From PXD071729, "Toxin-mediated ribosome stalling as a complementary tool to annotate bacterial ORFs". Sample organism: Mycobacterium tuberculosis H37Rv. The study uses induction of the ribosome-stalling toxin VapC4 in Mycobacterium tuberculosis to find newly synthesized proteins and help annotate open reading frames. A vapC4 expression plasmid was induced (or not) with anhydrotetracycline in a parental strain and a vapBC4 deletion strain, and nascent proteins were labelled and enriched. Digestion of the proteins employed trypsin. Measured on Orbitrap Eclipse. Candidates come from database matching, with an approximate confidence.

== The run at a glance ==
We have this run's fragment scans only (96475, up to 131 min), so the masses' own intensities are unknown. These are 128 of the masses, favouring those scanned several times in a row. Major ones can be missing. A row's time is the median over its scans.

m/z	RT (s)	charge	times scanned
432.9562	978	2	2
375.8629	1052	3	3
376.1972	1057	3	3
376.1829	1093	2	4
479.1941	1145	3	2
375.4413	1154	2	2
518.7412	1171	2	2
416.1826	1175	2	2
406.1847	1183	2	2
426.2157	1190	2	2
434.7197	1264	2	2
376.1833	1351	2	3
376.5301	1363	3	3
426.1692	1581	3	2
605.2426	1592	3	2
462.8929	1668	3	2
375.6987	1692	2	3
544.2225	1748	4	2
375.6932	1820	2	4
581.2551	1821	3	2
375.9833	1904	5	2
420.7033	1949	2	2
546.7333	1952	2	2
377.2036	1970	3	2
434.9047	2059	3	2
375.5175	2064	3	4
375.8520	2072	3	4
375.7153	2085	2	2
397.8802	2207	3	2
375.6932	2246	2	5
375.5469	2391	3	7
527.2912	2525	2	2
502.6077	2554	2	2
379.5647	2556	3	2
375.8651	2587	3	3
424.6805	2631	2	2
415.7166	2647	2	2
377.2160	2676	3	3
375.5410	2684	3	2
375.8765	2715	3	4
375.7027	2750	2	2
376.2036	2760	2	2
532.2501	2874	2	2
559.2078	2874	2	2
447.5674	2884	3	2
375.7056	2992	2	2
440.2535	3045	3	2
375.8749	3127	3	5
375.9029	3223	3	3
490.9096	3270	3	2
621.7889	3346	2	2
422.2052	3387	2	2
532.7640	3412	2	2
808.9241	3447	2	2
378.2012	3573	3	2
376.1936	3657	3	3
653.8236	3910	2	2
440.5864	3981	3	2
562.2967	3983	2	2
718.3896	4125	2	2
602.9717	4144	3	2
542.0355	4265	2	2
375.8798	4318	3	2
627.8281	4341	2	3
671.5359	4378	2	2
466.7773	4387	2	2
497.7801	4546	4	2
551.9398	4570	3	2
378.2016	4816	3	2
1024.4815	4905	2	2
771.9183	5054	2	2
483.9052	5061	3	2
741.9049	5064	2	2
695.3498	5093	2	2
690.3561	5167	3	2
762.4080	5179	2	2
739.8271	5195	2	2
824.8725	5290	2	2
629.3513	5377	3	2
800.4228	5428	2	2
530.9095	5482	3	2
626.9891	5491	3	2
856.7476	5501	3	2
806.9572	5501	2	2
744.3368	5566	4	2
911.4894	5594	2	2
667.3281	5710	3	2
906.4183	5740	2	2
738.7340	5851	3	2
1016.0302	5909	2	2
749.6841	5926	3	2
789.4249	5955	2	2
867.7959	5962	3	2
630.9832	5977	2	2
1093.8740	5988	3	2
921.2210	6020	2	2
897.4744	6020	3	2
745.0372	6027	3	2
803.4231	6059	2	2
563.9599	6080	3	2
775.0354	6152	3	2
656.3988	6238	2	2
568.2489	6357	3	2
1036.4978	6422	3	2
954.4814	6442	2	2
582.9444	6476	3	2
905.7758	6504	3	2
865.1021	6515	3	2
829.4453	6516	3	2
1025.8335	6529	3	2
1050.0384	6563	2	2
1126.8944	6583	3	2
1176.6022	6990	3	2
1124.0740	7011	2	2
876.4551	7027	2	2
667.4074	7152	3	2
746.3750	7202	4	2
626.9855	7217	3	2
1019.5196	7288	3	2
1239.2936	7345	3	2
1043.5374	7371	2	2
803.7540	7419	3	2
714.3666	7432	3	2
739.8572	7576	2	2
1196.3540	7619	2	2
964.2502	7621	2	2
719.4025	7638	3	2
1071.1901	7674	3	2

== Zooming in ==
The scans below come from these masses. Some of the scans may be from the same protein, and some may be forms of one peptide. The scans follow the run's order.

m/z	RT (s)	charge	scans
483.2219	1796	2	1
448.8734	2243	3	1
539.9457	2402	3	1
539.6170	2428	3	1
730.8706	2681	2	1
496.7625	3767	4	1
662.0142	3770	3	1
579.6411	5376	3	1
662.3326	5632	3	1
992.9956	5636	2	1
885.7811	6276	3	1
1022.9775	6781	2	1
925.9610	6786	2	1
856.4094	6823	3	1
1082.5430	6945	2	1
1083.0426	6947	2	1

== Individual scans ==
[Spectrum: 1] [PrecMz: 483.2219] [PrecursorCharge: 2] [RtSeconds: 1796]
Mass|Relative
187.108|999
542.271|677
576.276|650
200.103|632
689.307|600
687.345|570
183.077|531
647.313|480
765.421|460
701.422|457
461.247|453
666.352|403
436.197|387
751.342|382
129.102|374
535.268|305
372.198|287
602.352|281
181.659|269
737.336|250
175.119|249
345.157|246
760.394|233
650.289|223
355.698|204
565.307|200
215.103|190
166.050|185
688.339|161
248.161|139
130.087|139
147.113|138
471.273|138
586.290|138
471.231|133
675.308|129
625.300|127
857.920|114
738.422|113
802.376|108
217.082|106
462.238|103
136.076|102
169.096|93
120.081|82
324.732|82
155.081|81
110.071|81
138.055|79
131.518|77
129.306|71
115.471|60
Peptide call: DVTDVGM(+15.99)GR, probability 99%
Source protein: Uncharacterized protein (J8J21_16860, A0ABD4Q2A1)
Explained peaks:
- a(2), 187.11
- y(7)-CH4SO, 687.35
- y(4), 436.20
- y(7), 751.34
- y(5), 535.27
- y(4)-CH4SO, 372.20
- y(1), 175.12
- y(6), 650.29
- b(2), 215.10
- y(6)-CH4SO, 586.29
Further peaks fit a co-eluting peptide: QRADAM(+15.99)LADAQSR [z=3] - y(4) 461.25, b(4) 471.23, b(5) 542.27, y(5) 576.28, y(6) 647.31, b(6) 689.31, y(7) 760.39

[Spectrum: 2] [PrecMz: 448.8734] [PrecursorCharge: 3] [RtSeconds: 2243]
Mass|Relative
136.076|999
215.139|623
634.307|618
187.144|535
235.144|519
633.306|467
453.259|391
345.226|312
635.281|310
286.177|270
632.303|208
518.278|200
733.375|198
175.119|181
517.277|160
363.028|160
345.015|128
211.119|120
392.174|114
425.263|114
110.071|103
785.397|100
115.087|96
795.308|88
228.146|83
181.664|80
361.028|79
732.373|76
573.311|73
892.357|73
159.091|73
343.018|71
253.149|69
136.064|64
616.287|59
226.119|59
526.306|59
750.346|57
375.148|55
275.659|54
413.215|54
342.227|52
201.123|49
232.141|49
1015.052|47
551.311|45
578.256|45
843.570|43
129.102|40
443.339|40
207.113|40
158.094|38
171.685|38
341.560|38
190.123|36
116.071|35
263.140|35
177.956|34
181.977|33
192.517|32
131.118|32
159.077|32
Peptide call: ARPQPC(+57.02)GWC(+57.02)GR, probability 99%
Source protein: Uncharacterized protein (J8J21_16860, A0ABD4Q2A1)
Explained peaks:
- b(4), 453.26
- y(5), 635.28
- y(1), 175.12
- b(2)-NH3, 211.12
- y(3), 392.17
- a(4), 425.26
- y(6), 795.31
- b(2), 228.15
- y(7), 892.36
- Imm-W, 159.09
- b(7)-NH3, 750.35
- y(3)-NH3, 375.15
- b(5)^2, 275.66
- y(2), 232.14
- y(4), 578.26
- y(1)-NH3, 158.09

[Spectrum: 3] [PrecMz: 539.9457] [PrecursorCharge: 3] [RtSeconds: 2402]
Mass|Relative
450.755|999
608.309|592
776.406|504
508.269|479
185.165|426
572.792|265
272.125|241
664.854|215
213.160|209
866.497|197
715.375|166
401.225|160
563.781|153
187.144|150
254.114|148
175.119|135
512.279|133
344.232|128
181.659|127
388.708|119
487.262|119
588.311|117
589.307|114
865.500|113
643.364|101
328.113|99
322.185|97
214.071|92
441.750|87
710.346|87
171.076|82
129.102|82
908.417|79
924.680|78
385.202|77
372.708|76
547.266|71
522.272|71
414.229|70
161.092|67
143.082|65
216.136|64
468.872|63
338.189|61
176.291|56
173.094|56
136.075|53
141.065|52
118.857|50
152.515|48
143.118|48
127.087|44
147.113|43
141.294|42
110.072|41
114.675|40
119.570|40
Peptide call: STTLAEN(+0.98)GVTPSAGRR, probability 99%
Source protein: Putative S-adenosyl-L-methionine-dependent methyltransferase Rv0146 (Rv0146, P9WFJ3)
Explained peaks:
- y(9)^2, 450.76
- y(12)^2, 608.31
- y(10)^2, 508.27
- y(11)^2, 572.79
- b(3)-H2O, 272.13
- y(13)^2, 664.85
- y(14)^2, 715.38
- y(11)-H2O^2, 563.78
- y(1), 175.12
- y(6), 643.36
- y(6)^2, 322.19
- y(9)-H2O^2, 441.75
- b(2)-H2O, 171.08
- y(7)^2, 372.71
- a(2), 161.09

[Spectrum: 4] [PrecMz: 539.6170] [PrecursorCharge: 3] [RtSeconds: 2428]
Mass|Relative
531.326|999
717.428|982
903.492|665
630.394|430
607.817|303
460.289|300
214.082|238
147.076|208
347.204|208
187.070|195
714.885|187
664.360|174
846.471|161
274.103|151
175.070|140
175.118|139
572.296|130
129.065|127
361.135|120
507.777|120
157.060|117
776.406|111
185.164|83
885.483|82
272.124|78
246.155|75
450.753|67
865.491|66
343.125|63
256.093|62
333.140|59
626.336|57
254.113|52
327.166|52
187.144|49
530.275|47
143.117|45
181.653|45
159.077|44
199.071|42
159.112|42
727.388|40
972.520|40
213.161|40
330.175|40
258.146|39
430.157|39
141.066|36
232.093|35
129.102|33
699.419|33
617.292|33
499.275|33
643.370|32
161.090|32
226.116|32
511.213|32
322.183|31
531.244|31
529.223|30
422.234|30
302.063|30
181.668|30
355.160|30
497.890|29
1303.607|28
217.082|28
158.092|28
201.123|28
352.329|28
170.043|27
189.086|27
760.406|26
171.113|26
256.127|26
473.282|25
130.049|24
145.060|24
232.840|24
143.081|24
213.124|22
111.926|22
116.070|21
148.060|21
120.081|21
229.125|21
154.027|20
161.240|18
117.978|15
Against scan 3, the neutral mass is about 0.99 Da lighter. Shared peaks include that scan's y(1), y(6), y(6)^2 and y(9)^2. Moved by the same mass, divided by the ion's charge: scan 3's y(10)^2 to 507.78, y(11)^2 to 572.30, y(12)^2 to 607.82, y(13)^2 to 664.36, y(14)^2 to 714.89.
Peptide call: STTLAENGVTPSAGRR, probability 99%
Source protein: Putative S-adenosyl-L-methionine-dependent methyltransferase Rv0146 (Rv0146, P9WFJ3)
Explained peaks:
- y(12)^2, 607.82
- y(14)^2, 714.89
- y(13)^2, 664.36
- y(1), 175.12
- y(11)^2, 572.30
- y(10)^2, 507.78
- b(3)-H2O, 272.12
- y(9)^2, 450.75
- y(6)-NH3, 626.34
- y(7)-NH3, 727.39
- y(6), 643.37
- a(2), 161.09
- y(6)^2, 322.18
- y(1)-NH3, 158.09
- b(2), 189.09
Further peaks fit a co-eluting peptide: SSGESVALTAR [z=2] - b(2) 175.07, b(3) 232.09, y(2) 246.16, y(3) 347.20, b(4) 361.14, y(4) 460.29, y(5) 531.33, y(6) 630.39, y(7) 717.43, y(8) 846.47, y(9) 903.49

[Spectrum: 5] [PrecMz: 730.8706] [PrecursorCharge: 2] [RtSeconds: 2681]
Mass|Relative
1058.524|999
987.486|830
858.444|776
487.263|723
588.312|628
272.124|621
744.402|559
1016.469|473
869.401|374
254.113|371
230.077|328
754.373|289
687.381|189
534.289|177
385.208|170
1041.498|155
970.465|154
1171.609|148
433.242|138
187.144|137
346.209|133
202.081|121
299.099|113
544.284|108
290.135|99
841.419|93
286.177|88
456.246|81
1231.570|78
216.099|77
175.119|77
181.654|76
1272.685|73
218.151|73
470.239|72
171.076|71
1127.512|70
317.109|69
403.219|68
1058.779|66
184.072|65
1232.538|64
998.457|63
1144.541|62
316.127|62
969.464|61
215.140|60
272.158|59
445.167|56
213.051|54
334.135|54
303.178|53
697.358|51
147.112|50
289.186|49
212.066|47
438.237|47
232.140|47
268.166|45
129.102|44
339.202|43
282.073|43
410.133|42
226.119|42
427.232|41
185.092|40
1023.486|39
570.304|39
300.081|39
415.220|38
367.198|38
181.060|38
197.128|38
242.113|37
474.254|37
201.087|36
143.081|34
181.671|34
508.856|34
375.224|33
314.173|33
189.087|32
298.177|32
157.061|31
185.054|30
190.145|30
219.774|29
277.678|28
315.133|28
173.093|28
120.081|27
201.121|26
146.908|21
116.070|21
Against scan 4, the neutral mass is about 156.10 Da lighter. Recurring here: scan 4's b(2) and y(1). Moved by the same mass: scan 4's y(6) to 487.26 (y(5) here).
Peptide call: STTLAENGVTPSAGR, probability 99%
Source protein: Putative S-adenosyl-L-methionine-dependent methyltransferase Rv0146 (Rv0146, P9WFJ3)
Explained peaks:
- y(11), 1058.52
- y(10), 987.49
- y(9), 858.44
- y(5), 487.26
- y(6), 588.31
- b(3)-H2O, 272.12
- y(8), 744.40
- y(7), 687.38
- b(4)-H2O, 385.21
- y(11)-NH3, 1041.50
- y(10)-NH3, 970.47
- y(12), 1171.61
- internal TL-CO, 187.14
- b(3), 290.14
- y(9)-NH3, 841.42
- internal TLA, 286.18
- b(5)-H2O, 456.25
- internal SAG, 216.10
- y(1), 175.12
- y(5)-NH3, 470.24
- b(2)-H2O, 171.08
- b(4), 403.22
- internal TL, 215.14
- y(3), 303.18
- y(2), 232.14
- internal TLA-H2O, 268.17
- internal PS, 185.09
- y(6)-H2O, 570.30
- internal TLAE, 415.22
- internal TL-H2O, 197.13
- b(5), 474.25
- internal AE, 201.09
- a(4), 375.22
- internal LAE, 314.17
- b(2), 189.09
- internal VTP, 298.18
- internal AEN, 315.13
- internal AE-CO, 173.09
Further peaks fit a co-eluting peptide: NDSQFDGYTSGAAK [z=2] - y(1) 147.11, y(2) 218.15, b(2) 230.08, y(3) 289.19, b(3) 317.11, y(4) 346.21, y(5) 433.24, b(4) 445.17, y(6) 534.29, y(7) 697.36, y(8) 754.37, y(9) 869.40, y(10) 1016.47

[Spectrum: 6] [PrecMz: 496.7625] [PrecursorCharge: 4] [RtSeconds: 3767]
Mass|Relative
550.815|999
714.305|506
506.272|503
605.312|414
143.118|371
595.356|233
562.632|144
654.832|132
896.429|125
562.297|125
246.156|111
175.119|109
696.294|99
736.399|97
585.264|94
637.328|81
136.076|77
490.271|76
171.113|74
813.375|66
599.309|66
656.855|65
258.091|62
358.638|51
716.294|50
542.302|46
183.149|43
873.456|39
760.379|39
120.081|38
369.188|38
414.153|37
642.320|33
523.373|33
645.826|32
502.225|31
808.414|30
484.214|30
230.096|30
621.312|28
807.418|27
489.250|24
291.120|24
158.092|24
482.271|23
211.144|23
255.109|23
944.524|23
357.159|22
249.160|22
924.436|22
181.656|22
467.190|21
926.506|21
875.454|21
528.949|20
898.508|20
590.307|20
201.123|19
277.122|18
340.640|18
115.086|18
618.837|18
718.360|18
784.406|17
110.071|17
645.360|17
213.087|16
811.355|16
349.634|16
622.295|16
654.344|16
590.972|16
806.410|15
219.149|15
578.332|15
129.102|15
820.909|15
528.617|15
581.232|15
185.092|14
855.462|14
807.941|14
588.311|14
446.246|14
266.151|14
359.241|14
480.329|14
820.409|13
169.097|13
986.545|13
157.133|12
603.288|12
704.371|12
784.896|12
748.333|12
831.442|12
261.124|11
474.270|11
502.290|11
Peptide call: AVETDRPDPLIRDPYAR, probability 99%
Source protein: Putative S-adenosyl-L-methionine-dependent methyltransferase Rv0146 (Rv0146, P9WFJ3)
Explained peaks:
- y(9)^2, 550.82
- y(4), 506.27
- y(15)^3, 605.31
- a(2), 143.12
- internal PLIRD, 595.36
- y(14)^3 iso1, 562.63
- y(14)^3, 562.30
- y(2), 246.16
- y(1), 175.12
- Imm-Y, 136.08
- y(12)^3, 490.27
- b(2), 171.11
- y(11)^2, 656.86
- y(9)-NH3^2, 542.30
- internal PL-CO, 183.15
- y(7)-NH3, 873.46
- y(6)-NH3, 760.38
- internal DRP, 369.19
- internal ETDR, 502.23
- internal DRPD, 484.21
- y(4)-NH3, 489.25
- y(1)-NH3, 158.09
- internal IRDP, 482.27
- internal PL, 211.14
- y(13)^3 iso1, 528.95
- internal PD, 213.09
- y(13)^3, 528.62
- internal PD-CO, 185.09
- internal PLIR, 480.33
- y(8)-NH3, 986.55
- y(5)-H2O, 603.29
- internal PY, 261.12
- y(8)^2, 502.29

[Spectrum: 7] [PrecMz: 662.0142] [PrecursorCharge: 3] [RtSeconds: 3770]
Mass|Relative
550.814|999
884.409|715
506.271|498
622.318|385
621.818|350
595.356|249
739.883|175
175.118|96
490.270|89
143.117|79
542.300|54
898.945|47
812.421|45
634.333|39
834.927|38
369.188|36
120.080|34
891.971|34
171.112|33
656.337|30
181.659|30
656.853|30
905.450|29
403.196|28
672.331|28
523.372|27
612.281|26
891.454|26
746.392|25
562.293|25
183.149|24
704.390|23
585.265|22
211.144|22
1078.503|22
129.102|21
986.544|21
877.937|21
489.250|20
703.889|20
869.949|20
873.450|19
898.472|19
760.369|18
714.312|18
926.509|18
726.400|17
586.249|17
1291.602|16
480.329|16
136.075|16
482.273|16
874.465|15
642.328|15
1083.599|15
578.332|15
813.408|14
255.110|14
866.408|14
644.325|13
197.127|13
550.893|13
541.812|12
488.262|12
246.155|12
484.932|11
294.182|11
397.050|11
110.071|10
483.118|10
Same neutral mass as scan 6, in a different charge state and at about the same time. The peaks in common include scan 6's b(2), y(1), y(2), y(4), y(9)^2, y(11)^2 and y(14)^3.
Peptide call: AVETDRPDPLIRDPYAR, probability 90%
Source protein: Putative S-adenosyl-L-methionine-dependent methyltransferase Rv0146 (Rv0146, P9WFJ3)
Explained peaks:
- y(9)^2, 550.81
- b(8), 884.41
- y(4), 506.27
- internal PLIRD, 595.36
- b(13)^2, 739.88
- y(1), 175.12
- a(2), 143.12
- y(9)-NH3^2, 542.30
- y(15)-NH3^2, 898.95
- internal DRP, 369.19
- b(2), 171.11
- precursor-NH3^3, 656.34
- y(11)^2, 656.85
- b(16)^2, 905.45
- b(6), 672.33
- y(14)^3, 562.29
- internal PL-CO, 183.15
- internal PL, 211.14
- y(8)-NH3, 986.54
- y(4)-NH3, 489.25
- b(15)^2, 869.95
- y(7)-NH3, 873.45
- y(6)-NH3, 760.37
- internal PLIR, 480.33
- Imm-Y, 136.08
- internal IRDP, 482.27
- y(9)-NH3, 1083.60
- b(8)-H2O, 866.41
- y(9)-H2O^2, 541.81
- y(4)-H2O, 488.26
- y(2), 246.16

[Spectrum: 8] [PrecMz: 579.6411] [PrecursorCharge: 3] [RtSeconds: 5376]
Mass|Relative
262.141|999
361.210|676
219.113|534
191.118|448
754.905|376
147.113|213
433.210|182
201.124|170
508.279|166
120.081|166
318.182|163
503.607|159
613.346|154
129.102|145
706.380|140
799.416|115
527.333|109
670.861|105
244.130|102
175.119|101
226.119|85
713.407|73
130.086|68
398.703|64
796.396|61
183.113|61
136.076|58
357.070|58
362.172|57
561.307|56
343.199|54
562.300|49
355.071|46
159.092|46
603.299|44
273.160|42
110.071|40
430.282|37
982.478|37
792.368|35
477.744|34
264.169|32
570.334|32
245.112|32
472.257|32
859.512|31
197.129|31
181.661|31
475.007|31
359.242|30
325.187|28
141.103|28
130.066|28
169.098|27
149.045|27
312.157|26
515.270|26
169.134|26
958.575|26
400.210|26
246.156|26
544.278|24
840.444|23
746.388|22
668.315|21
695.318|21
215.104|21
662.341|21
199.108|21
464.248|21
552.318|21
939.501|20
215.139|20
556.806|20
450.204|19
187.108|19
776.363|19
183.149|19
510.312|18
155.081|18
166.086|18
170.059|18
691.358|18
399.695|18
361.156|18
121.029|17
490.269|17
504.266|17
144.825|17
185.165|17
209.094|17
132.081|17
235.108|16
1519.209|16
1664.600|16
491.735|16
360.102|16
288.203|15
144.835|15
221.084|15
Peptide call: EVPADLRQDWPAALR, probability 99%
Source protein: Putative S-adenosyl-L-methionine-dependent methyltransferase Rv0146 (Rv0146, P9WFJ3)
Explained peaks:
- y(13)^2, 754.91
- a(2), 201.12
- y(13)^3, 503.61
- y(10)^2, 613.35
- y(12)^2, 706.38
- y(5), 527.33
- y(11)^2, 670.86
- y(1), 175.12
- y(6), 713.41
- Imm-W, 159.09
- y(4), 430.28
- y(5)^2, 264.17
- y(3), 359.24
- y(13)-NH3^2, 746.39
- y(11)-NH3^2, 662.34
- y(9)^2, 556.81
- y(5)-NH3, 510.31
- y(2), 288.20

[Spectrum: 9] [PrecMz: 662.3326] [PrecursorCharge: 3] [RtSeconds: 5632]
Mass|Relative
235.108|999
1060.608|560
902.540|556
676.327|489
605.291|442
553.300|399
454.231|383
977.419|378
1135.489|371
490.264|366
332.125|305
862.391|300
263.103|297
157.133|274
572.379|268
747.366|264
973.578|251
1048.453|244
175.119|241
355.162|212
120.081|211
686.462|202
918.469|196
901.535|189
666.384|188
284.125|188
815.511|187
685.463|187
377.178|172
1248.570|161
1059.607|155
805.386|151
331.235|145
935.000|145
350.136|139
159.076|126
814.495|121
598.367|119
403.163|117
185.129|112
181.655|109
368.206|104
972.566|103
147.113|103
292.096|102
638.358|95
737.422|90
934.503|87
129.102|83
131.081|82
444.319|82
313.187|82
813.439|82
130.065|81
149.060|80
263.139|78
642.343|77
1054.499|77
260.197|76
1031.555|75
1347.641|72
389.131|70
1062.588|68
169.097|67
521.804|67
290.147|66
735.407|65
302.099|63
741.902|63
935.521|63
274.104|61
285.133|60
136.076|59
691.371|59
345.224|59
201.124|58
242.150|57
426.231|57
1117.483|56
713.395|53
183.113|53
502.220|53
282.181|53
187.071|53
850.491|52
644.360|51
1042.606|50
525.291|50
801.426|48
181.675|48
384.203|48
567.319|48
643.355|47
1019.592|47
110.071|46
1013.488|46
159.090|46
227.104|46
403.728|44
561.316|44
Peptide call: ALPADAVVLSADDAADLSDR, probability 99%
Source protein: Uncharacterized protein (J8J21_16860, A0ABD4Q2A1)
Explained peaks:
- y(6), 676.33
- y(5), 605.29
- internal PADAVV, 553.30
- internal PADAV, 454.23
- y(9), 977.42
- y(11), 1135.49
- y(4), 490.26
- y(8), 862.39
- a(2), 157.13
- y(7), 747.37
- y(10), 1048.45
- y(1), 175.12
- internal PADA, 355.16
- internal PAD, 284.13
- y(3), 377.18
- y(12), 1248.57
- b(2), 185.13
- b(7), 638.36
- b(8), 737.42
- y(13), 1347.64
- internal SADD, 389.13
- y(2), 290.15
- internal ADD, 302.10
- internal SAD, 274.10
- y(11)-H2O, 1117.48
- b(3), 282.18
Further peaks fit a co-eluting peptide: DFSASELGAIAIK [z=2] - y(1) 147.11, y(2) 260.20, b(2) 263.10, y(3) 331.24, b(3) 350.14, y(4) 444.32, y(6) 572.38, y(7) 685.46, y(9) 901.54, y(11) 1059.61

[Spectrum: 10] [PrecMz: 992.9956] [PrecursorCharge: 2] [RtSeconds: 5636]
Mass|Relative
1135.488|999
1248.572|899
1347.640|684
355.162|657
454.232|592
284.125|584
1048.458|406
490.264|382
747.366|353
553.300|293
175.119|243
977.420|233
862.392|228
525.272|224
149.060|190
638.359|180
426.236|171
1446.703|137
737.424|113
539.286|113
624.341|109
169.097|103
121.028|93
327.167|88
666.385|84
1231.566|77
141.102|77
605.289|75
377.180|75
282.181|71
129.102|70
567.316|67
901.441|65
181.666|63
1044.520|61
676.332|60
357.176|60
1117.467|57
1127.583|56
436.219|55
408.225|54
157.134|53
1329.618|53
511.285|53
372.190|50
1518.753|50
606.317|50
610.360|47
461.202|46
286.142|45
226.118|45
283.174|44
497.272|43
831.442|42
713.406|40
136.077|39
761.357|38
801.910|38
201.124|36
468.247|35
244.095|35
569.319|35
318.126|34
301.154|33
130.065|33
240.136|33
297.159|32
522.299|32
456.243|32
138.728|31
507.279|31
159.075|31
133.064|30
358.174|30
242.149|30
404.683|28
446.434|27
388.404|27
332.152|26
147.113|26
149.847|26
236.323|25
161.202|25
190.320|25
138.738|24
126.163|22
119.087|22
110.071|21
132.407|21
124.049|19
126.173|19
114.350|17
Same neutral mass as scan 9, at another charge and at about the same time. Shared peaks include that scan's y(6), y(7), y(8), y(9), y(10), y(11), y(12) and y(13).
Peptide call: ALPADAVVLSADDAADLSDR, probability 99%
Source protein: Uncharacterized protein (J8J21_16860, A0ABD4Q2A1)
Explained peaks:
- y(11), 1135.49
- y(12), 1248.57
- y(13), 1347.64
- internal PADA, 355.16
- internal PADAV, 454.23
- internal PAD, 284.13
- y(10), 1048.46
- y(4), 490.26
- y(7), 747.37
- internal PADAVV, 553.30
- y(1), 175.12
- y(9), 977.42
- y(8), 862.39
- b(7), 638.36
- y(14), 1446.70
- b(8), 737.42
- b(6), 539.29
- internal PA, 169.10
- internal PA-CO, 141.10
- y(5), 605.29
- y(3), 377.18
- b(3), 282.18
- y(6), 676.33
- internal ADAV, 357.18
- y(11)-H2O, 1117.47
- a(2), 157.13
- y(13)-H2O, 1329.62
- a(7), 610.36
- internal DAV, 286.14
- internal LS, 201.12
- b(5), 468.25
- internal SA, 159.08

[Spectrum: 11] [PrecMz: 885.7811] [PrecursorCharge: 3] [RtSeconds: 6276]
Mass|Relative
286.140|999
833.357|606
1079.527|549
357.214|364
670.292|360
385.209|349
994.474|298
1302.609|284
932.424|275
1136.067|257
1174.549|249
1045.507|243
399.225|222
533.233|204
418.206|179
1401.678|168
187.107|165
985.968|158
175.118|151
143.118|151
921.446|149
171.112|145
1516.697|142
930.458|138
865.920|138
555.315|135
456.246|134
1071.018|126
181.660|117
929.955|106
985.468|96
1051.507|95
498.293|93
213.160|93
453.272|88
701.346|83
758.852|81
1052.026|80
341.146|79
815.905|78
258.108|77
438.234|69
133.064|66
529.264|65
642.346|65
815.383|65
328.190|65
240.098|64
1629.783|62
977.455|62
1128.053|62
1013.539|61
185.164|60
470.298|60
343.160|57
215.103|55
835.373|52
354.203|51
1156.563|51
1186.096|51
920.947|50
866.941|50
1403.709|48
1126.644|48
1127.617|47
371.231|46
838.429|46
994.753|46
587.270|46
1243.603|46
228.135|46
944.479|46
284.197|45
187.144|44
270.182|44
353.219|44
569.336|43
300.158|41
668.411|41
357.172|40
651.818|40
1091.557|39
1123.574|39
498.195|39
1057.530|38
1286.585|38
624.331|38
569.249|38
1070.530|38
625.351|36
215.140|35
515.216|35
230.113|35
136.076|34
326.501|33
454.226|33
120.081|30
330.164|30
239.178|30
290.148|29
Peptide call: VADVLGIEQTIDVQELVYHDQDR, probability 99%
Source protein: Putative S-adenosyl-L-methionine-dependent methyltransferase Rv0146 (Rv0146, P9WFJ3)
Explained peaks:
- b(3), 286.14
- y(6), 833.36
- y(18)^2, 1079.53
- a(4), 357.21
- y(5), 670.29
- b(4), 385.21
- y(16)^2, 994.47
- y(10), 1302.61
- y(7), 932.42
- y(19)^2, 1136.07
- y(9), 1174.55
- y(8), 1045.51
- internal ADVL, 399.23
- y(4), 533.23
- y(3), 418.21
- y(11), 1401.68
- internal DV-CO, 187.11
- y(16)-NH3^2, 985.97
- y(1), 175.12
- a(2), 143.12
- y(15)-NH3^2, 921.45
- b(2), 171.11
- y(12), 1516.70
- y(15)^2 iso1, 930.46
- y(14)^2, 865.92
- b(6), 555.32
- internal IDVQ, 456.25
- y(18)-NH3^2, 1071.02
- y(15)^2, 929.96
- y(16)-H2O^2, 985.47
- b(5), 498.29
- internal VL, 213.16
- y(11)^2, 701.35
- y(12)^2, 758.85
- internal EQ, 258.11
- internal DVL, 328.19
- internal EQ-H2O, 240.10
- y(13), 1629.78
- internal VL-CO, 185.16
- a(5), 470.30
- internal DVQ, 343.16
- internal DV, 215.10
- y(15)-H2O^2, 920.95
- internal VQ, 228.14
- internal LGI, 284.20
- internal TI-CO, 187.14
- internal VLG, 270.18
- internal GIE, 300.16
- y(18)-H2O^2, 1070.53
- internal TI, 215.14
- y(4)-H2O, 515.22
- internal QT, 230.11
- Imm-Y, 136.08
- internal TID, 330.16
- y(2), 290.15

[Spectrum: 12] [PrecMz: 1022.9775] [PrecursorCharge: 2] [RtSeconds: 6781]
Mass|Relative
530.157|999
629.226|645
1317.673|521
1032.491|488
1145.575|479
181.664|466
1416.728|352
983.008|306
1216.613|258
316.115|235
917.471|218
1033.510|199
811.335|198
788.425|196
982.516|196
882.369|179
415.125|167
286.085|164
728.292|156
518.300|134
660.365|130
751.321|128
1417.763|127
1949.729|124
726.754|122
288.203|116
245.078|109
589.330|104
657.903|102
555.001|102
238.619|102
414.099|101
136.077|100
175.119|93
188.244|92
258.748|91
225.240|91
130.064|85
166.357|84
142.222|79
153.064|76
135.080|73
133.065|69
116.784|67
Peptide call: C(+39.99)AAEDVVTALDEGAAATELR, probability 70%
Source protein: Uncharacterized protein (J8J21_16860, A0ABD4Q2A1), if the peptide is right
Explained peaks:
- b(5), 530.16
- b(6), 629.23
- y(13), 1317.67
- y(10), 1032.49
- y(11), 1145.58
- y(14), 1416.73
- y(12), 1216.61
- internal AED, 316.12
- y(9), 917.47
- b(8)-H2O, 811.34
- y(8), 788.43
- b(9)-H2O, 882.37
- b(4), 415.13
- b(3), 286.09
- b(7), 728.29
- y(4), 518.30
- y(6), 660.37
- y(2), 288.20
- internal ED, 245.08
- y(5), 589.33
- y(1), 175.12

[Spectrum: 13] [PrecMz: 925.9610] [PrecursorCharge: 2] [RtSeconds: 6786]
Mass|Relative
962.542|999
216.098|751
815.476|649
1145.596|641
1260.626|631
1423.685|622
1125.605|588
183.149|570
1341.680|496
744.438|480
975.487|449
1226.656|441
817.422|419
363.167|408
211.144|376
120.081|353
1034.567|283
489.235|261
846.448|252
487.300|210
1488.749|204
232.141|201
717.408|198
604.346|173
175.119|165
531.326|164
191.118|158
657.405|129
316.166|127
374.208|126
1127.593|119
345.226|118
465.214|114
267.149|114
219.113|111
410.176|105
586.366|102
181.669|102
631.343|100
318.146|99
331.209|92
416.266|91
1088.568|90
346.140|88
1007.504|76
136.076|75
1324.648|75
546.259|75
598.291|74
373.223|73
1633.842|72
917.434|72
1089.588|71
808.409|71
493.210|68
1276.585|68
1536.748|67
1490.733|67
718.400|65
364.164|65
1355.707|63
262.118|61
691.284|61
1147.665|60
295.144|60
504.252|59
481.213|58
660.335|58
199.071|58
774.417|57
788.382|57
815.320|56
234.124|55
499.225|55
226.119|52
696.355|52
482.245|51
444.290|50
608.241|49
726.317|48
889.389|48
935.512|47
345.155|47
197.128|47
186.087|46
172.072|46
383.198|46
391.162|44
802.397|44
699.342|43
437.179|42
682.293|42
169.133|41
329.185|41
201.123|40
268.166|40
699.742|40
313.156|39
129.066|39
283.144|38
Peptide call: TNFFDTYFASAVAAGIR, probability 98%
Source protein: Putative S-adenosyl-L-methionine-dependent methyltransferase Rv0146 (Rv0146, P9WFJ3)
Explained peaks:
- y(10), 962.54
- b(2), 216.10
- y(9), 815.48
- y(11), 1125.61
- y(13), 1341.68
- y(8), 744.44
- y(12), 1226.66
- b(3), 363.17
- Imm-F, 120.08
- y(5), 487.30
- y(14), 1488.75
- y(1), 175.12
- y(7), 657.41
- y(3), 345.23
- internal FF-CO, 267.15
- y(6), 586.37
- y(4), 416.27
- b(3)-NH3, 346.14
- Imm-Y, 136.08
- y(13)-NH3, 1324.65
- b(4)-NH3, 493.21
- internal NF, 262.12
- internal FF, 295.14
- b(2)-NH3, 199.07
- internal NF-CO, 234.12
- b(5)-NH3, 608.24
- b(6), 726.32
- b(3)-H2O, 345.16
- internal ASAV, 329.19
- internal AG, 129.07
Further peaks fit a co-eluting peptide: AFPLYDGLEEWSLVGR [z=2] - b(2) 219.11, y(2) 232.14, b(3) 316.17, y(3) 331.21, y(4) 444.29, y(5) 531.33, y(6) 717.41, y(7) 846.45, y(8) 975.49, y(9) 1088.57, y(10) 1145.60, y(11) 1260.63, y(12) 1423.69

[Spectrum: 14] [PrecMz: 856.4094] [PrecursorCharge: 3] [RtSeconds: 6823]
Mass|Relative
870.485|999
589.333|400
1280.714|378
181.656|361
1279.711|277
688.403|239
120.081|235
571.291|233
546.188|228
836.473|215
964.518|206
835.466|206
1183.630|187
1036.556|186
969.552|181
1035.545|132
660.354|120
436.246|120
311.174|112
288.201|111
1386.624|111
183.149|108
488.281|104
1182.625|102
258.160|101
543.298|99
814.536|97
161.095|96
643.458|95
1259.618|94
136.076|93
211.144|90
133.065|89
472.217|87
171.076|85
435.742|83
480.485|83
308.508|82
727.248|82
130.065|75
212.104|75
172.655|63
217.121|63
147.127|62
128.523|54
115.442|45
Peptide call: WVEGVPM(+15.99)ADDPTAFAEFVTAERL, probability 90%
Source protein: Putative S-adenosyl-L-methionine-dependent methyltransferase Rv0146 (Rv0146, P9WFJ3)
Explained peaks:
- y(5), 589.33
- y(6), 688.40
- Imm-F, 120.08
- b(5), 571.29
- internal PM(+15.99)ADD, 546.19
- y(7) iso1, 836.47
- y(8), 964.52
- y(7), 835.47
- y(9), 1035.55
- y(2), 288.20
- y(4), 488.28
- y(10), 1182.63
- a(2), 258.16
- b(4), 472.22

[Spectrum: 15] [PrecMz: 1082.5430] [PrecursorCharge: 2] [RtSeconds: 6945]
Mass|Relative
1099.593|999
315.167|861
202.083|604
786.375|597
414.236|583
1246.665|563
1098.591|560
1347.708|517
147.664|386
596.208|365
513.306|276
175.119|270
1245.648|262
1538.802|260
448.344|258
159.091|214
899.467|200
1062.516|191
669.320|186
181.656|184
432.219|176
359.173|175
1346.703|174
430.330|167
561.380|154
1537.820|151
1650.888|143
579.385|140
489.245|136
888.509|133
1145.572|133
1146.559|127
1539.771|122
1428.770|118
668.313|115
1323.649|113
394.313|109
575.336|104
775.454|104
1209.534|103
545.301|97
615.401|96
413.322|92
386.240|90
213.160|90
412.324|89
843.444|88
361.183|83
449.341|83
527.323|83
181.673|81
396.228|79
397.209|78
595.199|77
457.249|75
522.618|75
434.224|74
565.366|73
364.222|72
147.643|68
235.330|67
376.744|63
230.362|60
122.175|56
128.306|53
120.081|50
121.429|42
Peptide call: TAWLAEGLLM(+15.99)YLPAEAQDR, probability 90%
Source protein: Putative S-adenosyl-L-methionine-dependent methyltransferase Rv0146 (Rv0146, P9WFJ3)
Explained peaks:
- y(7), 786.38
- y(1), 175.12
- Imm-W, 159.09
- y(8), 899.47
- y(9), 1062.52
- b(3), 359.17
- y(4), 489.25
- y(10), 1209.53

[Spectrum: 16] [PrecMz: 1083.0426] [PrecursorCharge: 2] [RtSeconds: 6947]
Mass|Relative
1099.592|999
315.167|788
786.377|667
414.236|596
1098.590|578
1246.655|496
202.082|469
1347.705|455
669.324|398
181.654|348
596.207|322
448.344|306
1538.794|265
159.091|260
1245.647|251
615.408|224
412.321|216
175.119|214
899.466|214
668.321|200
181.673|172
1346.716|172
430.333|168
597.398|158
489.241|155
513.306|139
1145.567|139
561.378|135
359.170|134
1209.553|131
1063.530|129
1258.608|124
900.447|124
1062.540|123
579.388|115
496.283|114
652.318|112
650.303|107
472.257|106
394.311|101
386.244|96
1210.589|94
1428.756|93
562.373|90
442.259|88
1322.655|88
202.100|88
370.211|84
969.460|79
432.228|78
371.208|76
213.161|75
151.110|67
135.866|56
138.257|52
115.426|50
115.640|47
Peptide call: TAWLAEGLLM(+15.99)YLPAEAQDR at M+1, probability 99%
Source protein: Putative S-adenosyl-L-methionine-dependent methyltransferase Rv0146 (Rv0146, P9WFJ3)
Explained peaks:
- y(7), 786.38
- Imm-W, 159.09
- y(1), 175.12
- y(8), 899.47
- y(4), 489.24
- y(10)-CH4SO, 1145.57
- b(3), 359.17
- y(10), 1209.55
- y(9), 1062.54
- b(4), 472.26
- y(13)-CH4SO, 1428.76
- y(11), 1322.66

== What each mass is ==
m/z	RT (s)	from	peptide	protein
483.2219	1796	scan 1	DVTDVGM(+15.99)GR	Uncharacterized protein (A0ABD4Q2A1)
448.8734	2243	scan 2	ARPQPC(+57.02)GWC(+57.02)GR	Uncharacterized protein (A0ABD4Q2A1)
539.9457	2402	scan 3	STTLAEN(+0.98)GVTPSAGRR	Rv0146
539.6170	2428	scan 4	STTLAENGVTPSAGRR	Rv0146
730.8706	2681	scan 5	STTLAENGVTPSAGR	Rv0146
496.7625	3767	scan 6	AVETDRPDPLIRDPYAR	Rv0146
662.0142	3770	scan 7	AVETDRPDPLIRDPYAR	Rv0146
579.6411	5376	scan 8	EVPADLRQDWPAALR	Rv0146
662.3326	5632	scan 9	ALPADAVVLSADDAADLSDR	Uncharacterized protein (A0ABD4Q2A1)
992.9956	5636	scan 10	ALPADAVVLSADDAADLSDR	Uncharacterized protein (A0ABD4Q2A1)
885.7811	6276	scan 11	VADVLGIEQTIDVQELVYHDQDR	Rv0146
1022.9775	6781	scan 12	C(+39.99)AAEDVVTALDEGAAATELR (uncertain)	Uncharacterized protein (A0ABD4Q2A1), if the peptide is right
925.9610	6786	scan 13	TNFFDTYFASAVAAGIR	Rv0146
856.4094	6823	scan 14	WVEGVPM(+15.99)ADDPTAFAEFVTAERL	Rv0146
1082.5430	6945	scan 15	TAWLAEGLLM(+15.99)YLPAEAQDR	Rv0146
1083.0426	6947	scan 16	TAWLAEGLLM(+15.99)YLPAEAQDR at M+1	Rv0146

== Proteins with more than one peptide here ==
- Scans 1, 2, 9 and 10: 3 peptides of Uncharacterized protein (J8J21_16860, A0ABD4Q2A1). These scans cover residues 5-24 and 51-70 of its 116 residues. Scan 12 may belong here too.
- Scans 3, 4, 5, 6, 7, 8, 11, 13, 14, 15 and 16: 8 peptides of Putative S-adenosyl-L-methionine-dependent methyltransferase Rv0146 (Rv0146, P9WFJ3). These scans cover residues 26-42, 88-104, 141-171, 181-199, 237-259 and 288-310 of its 310 residues.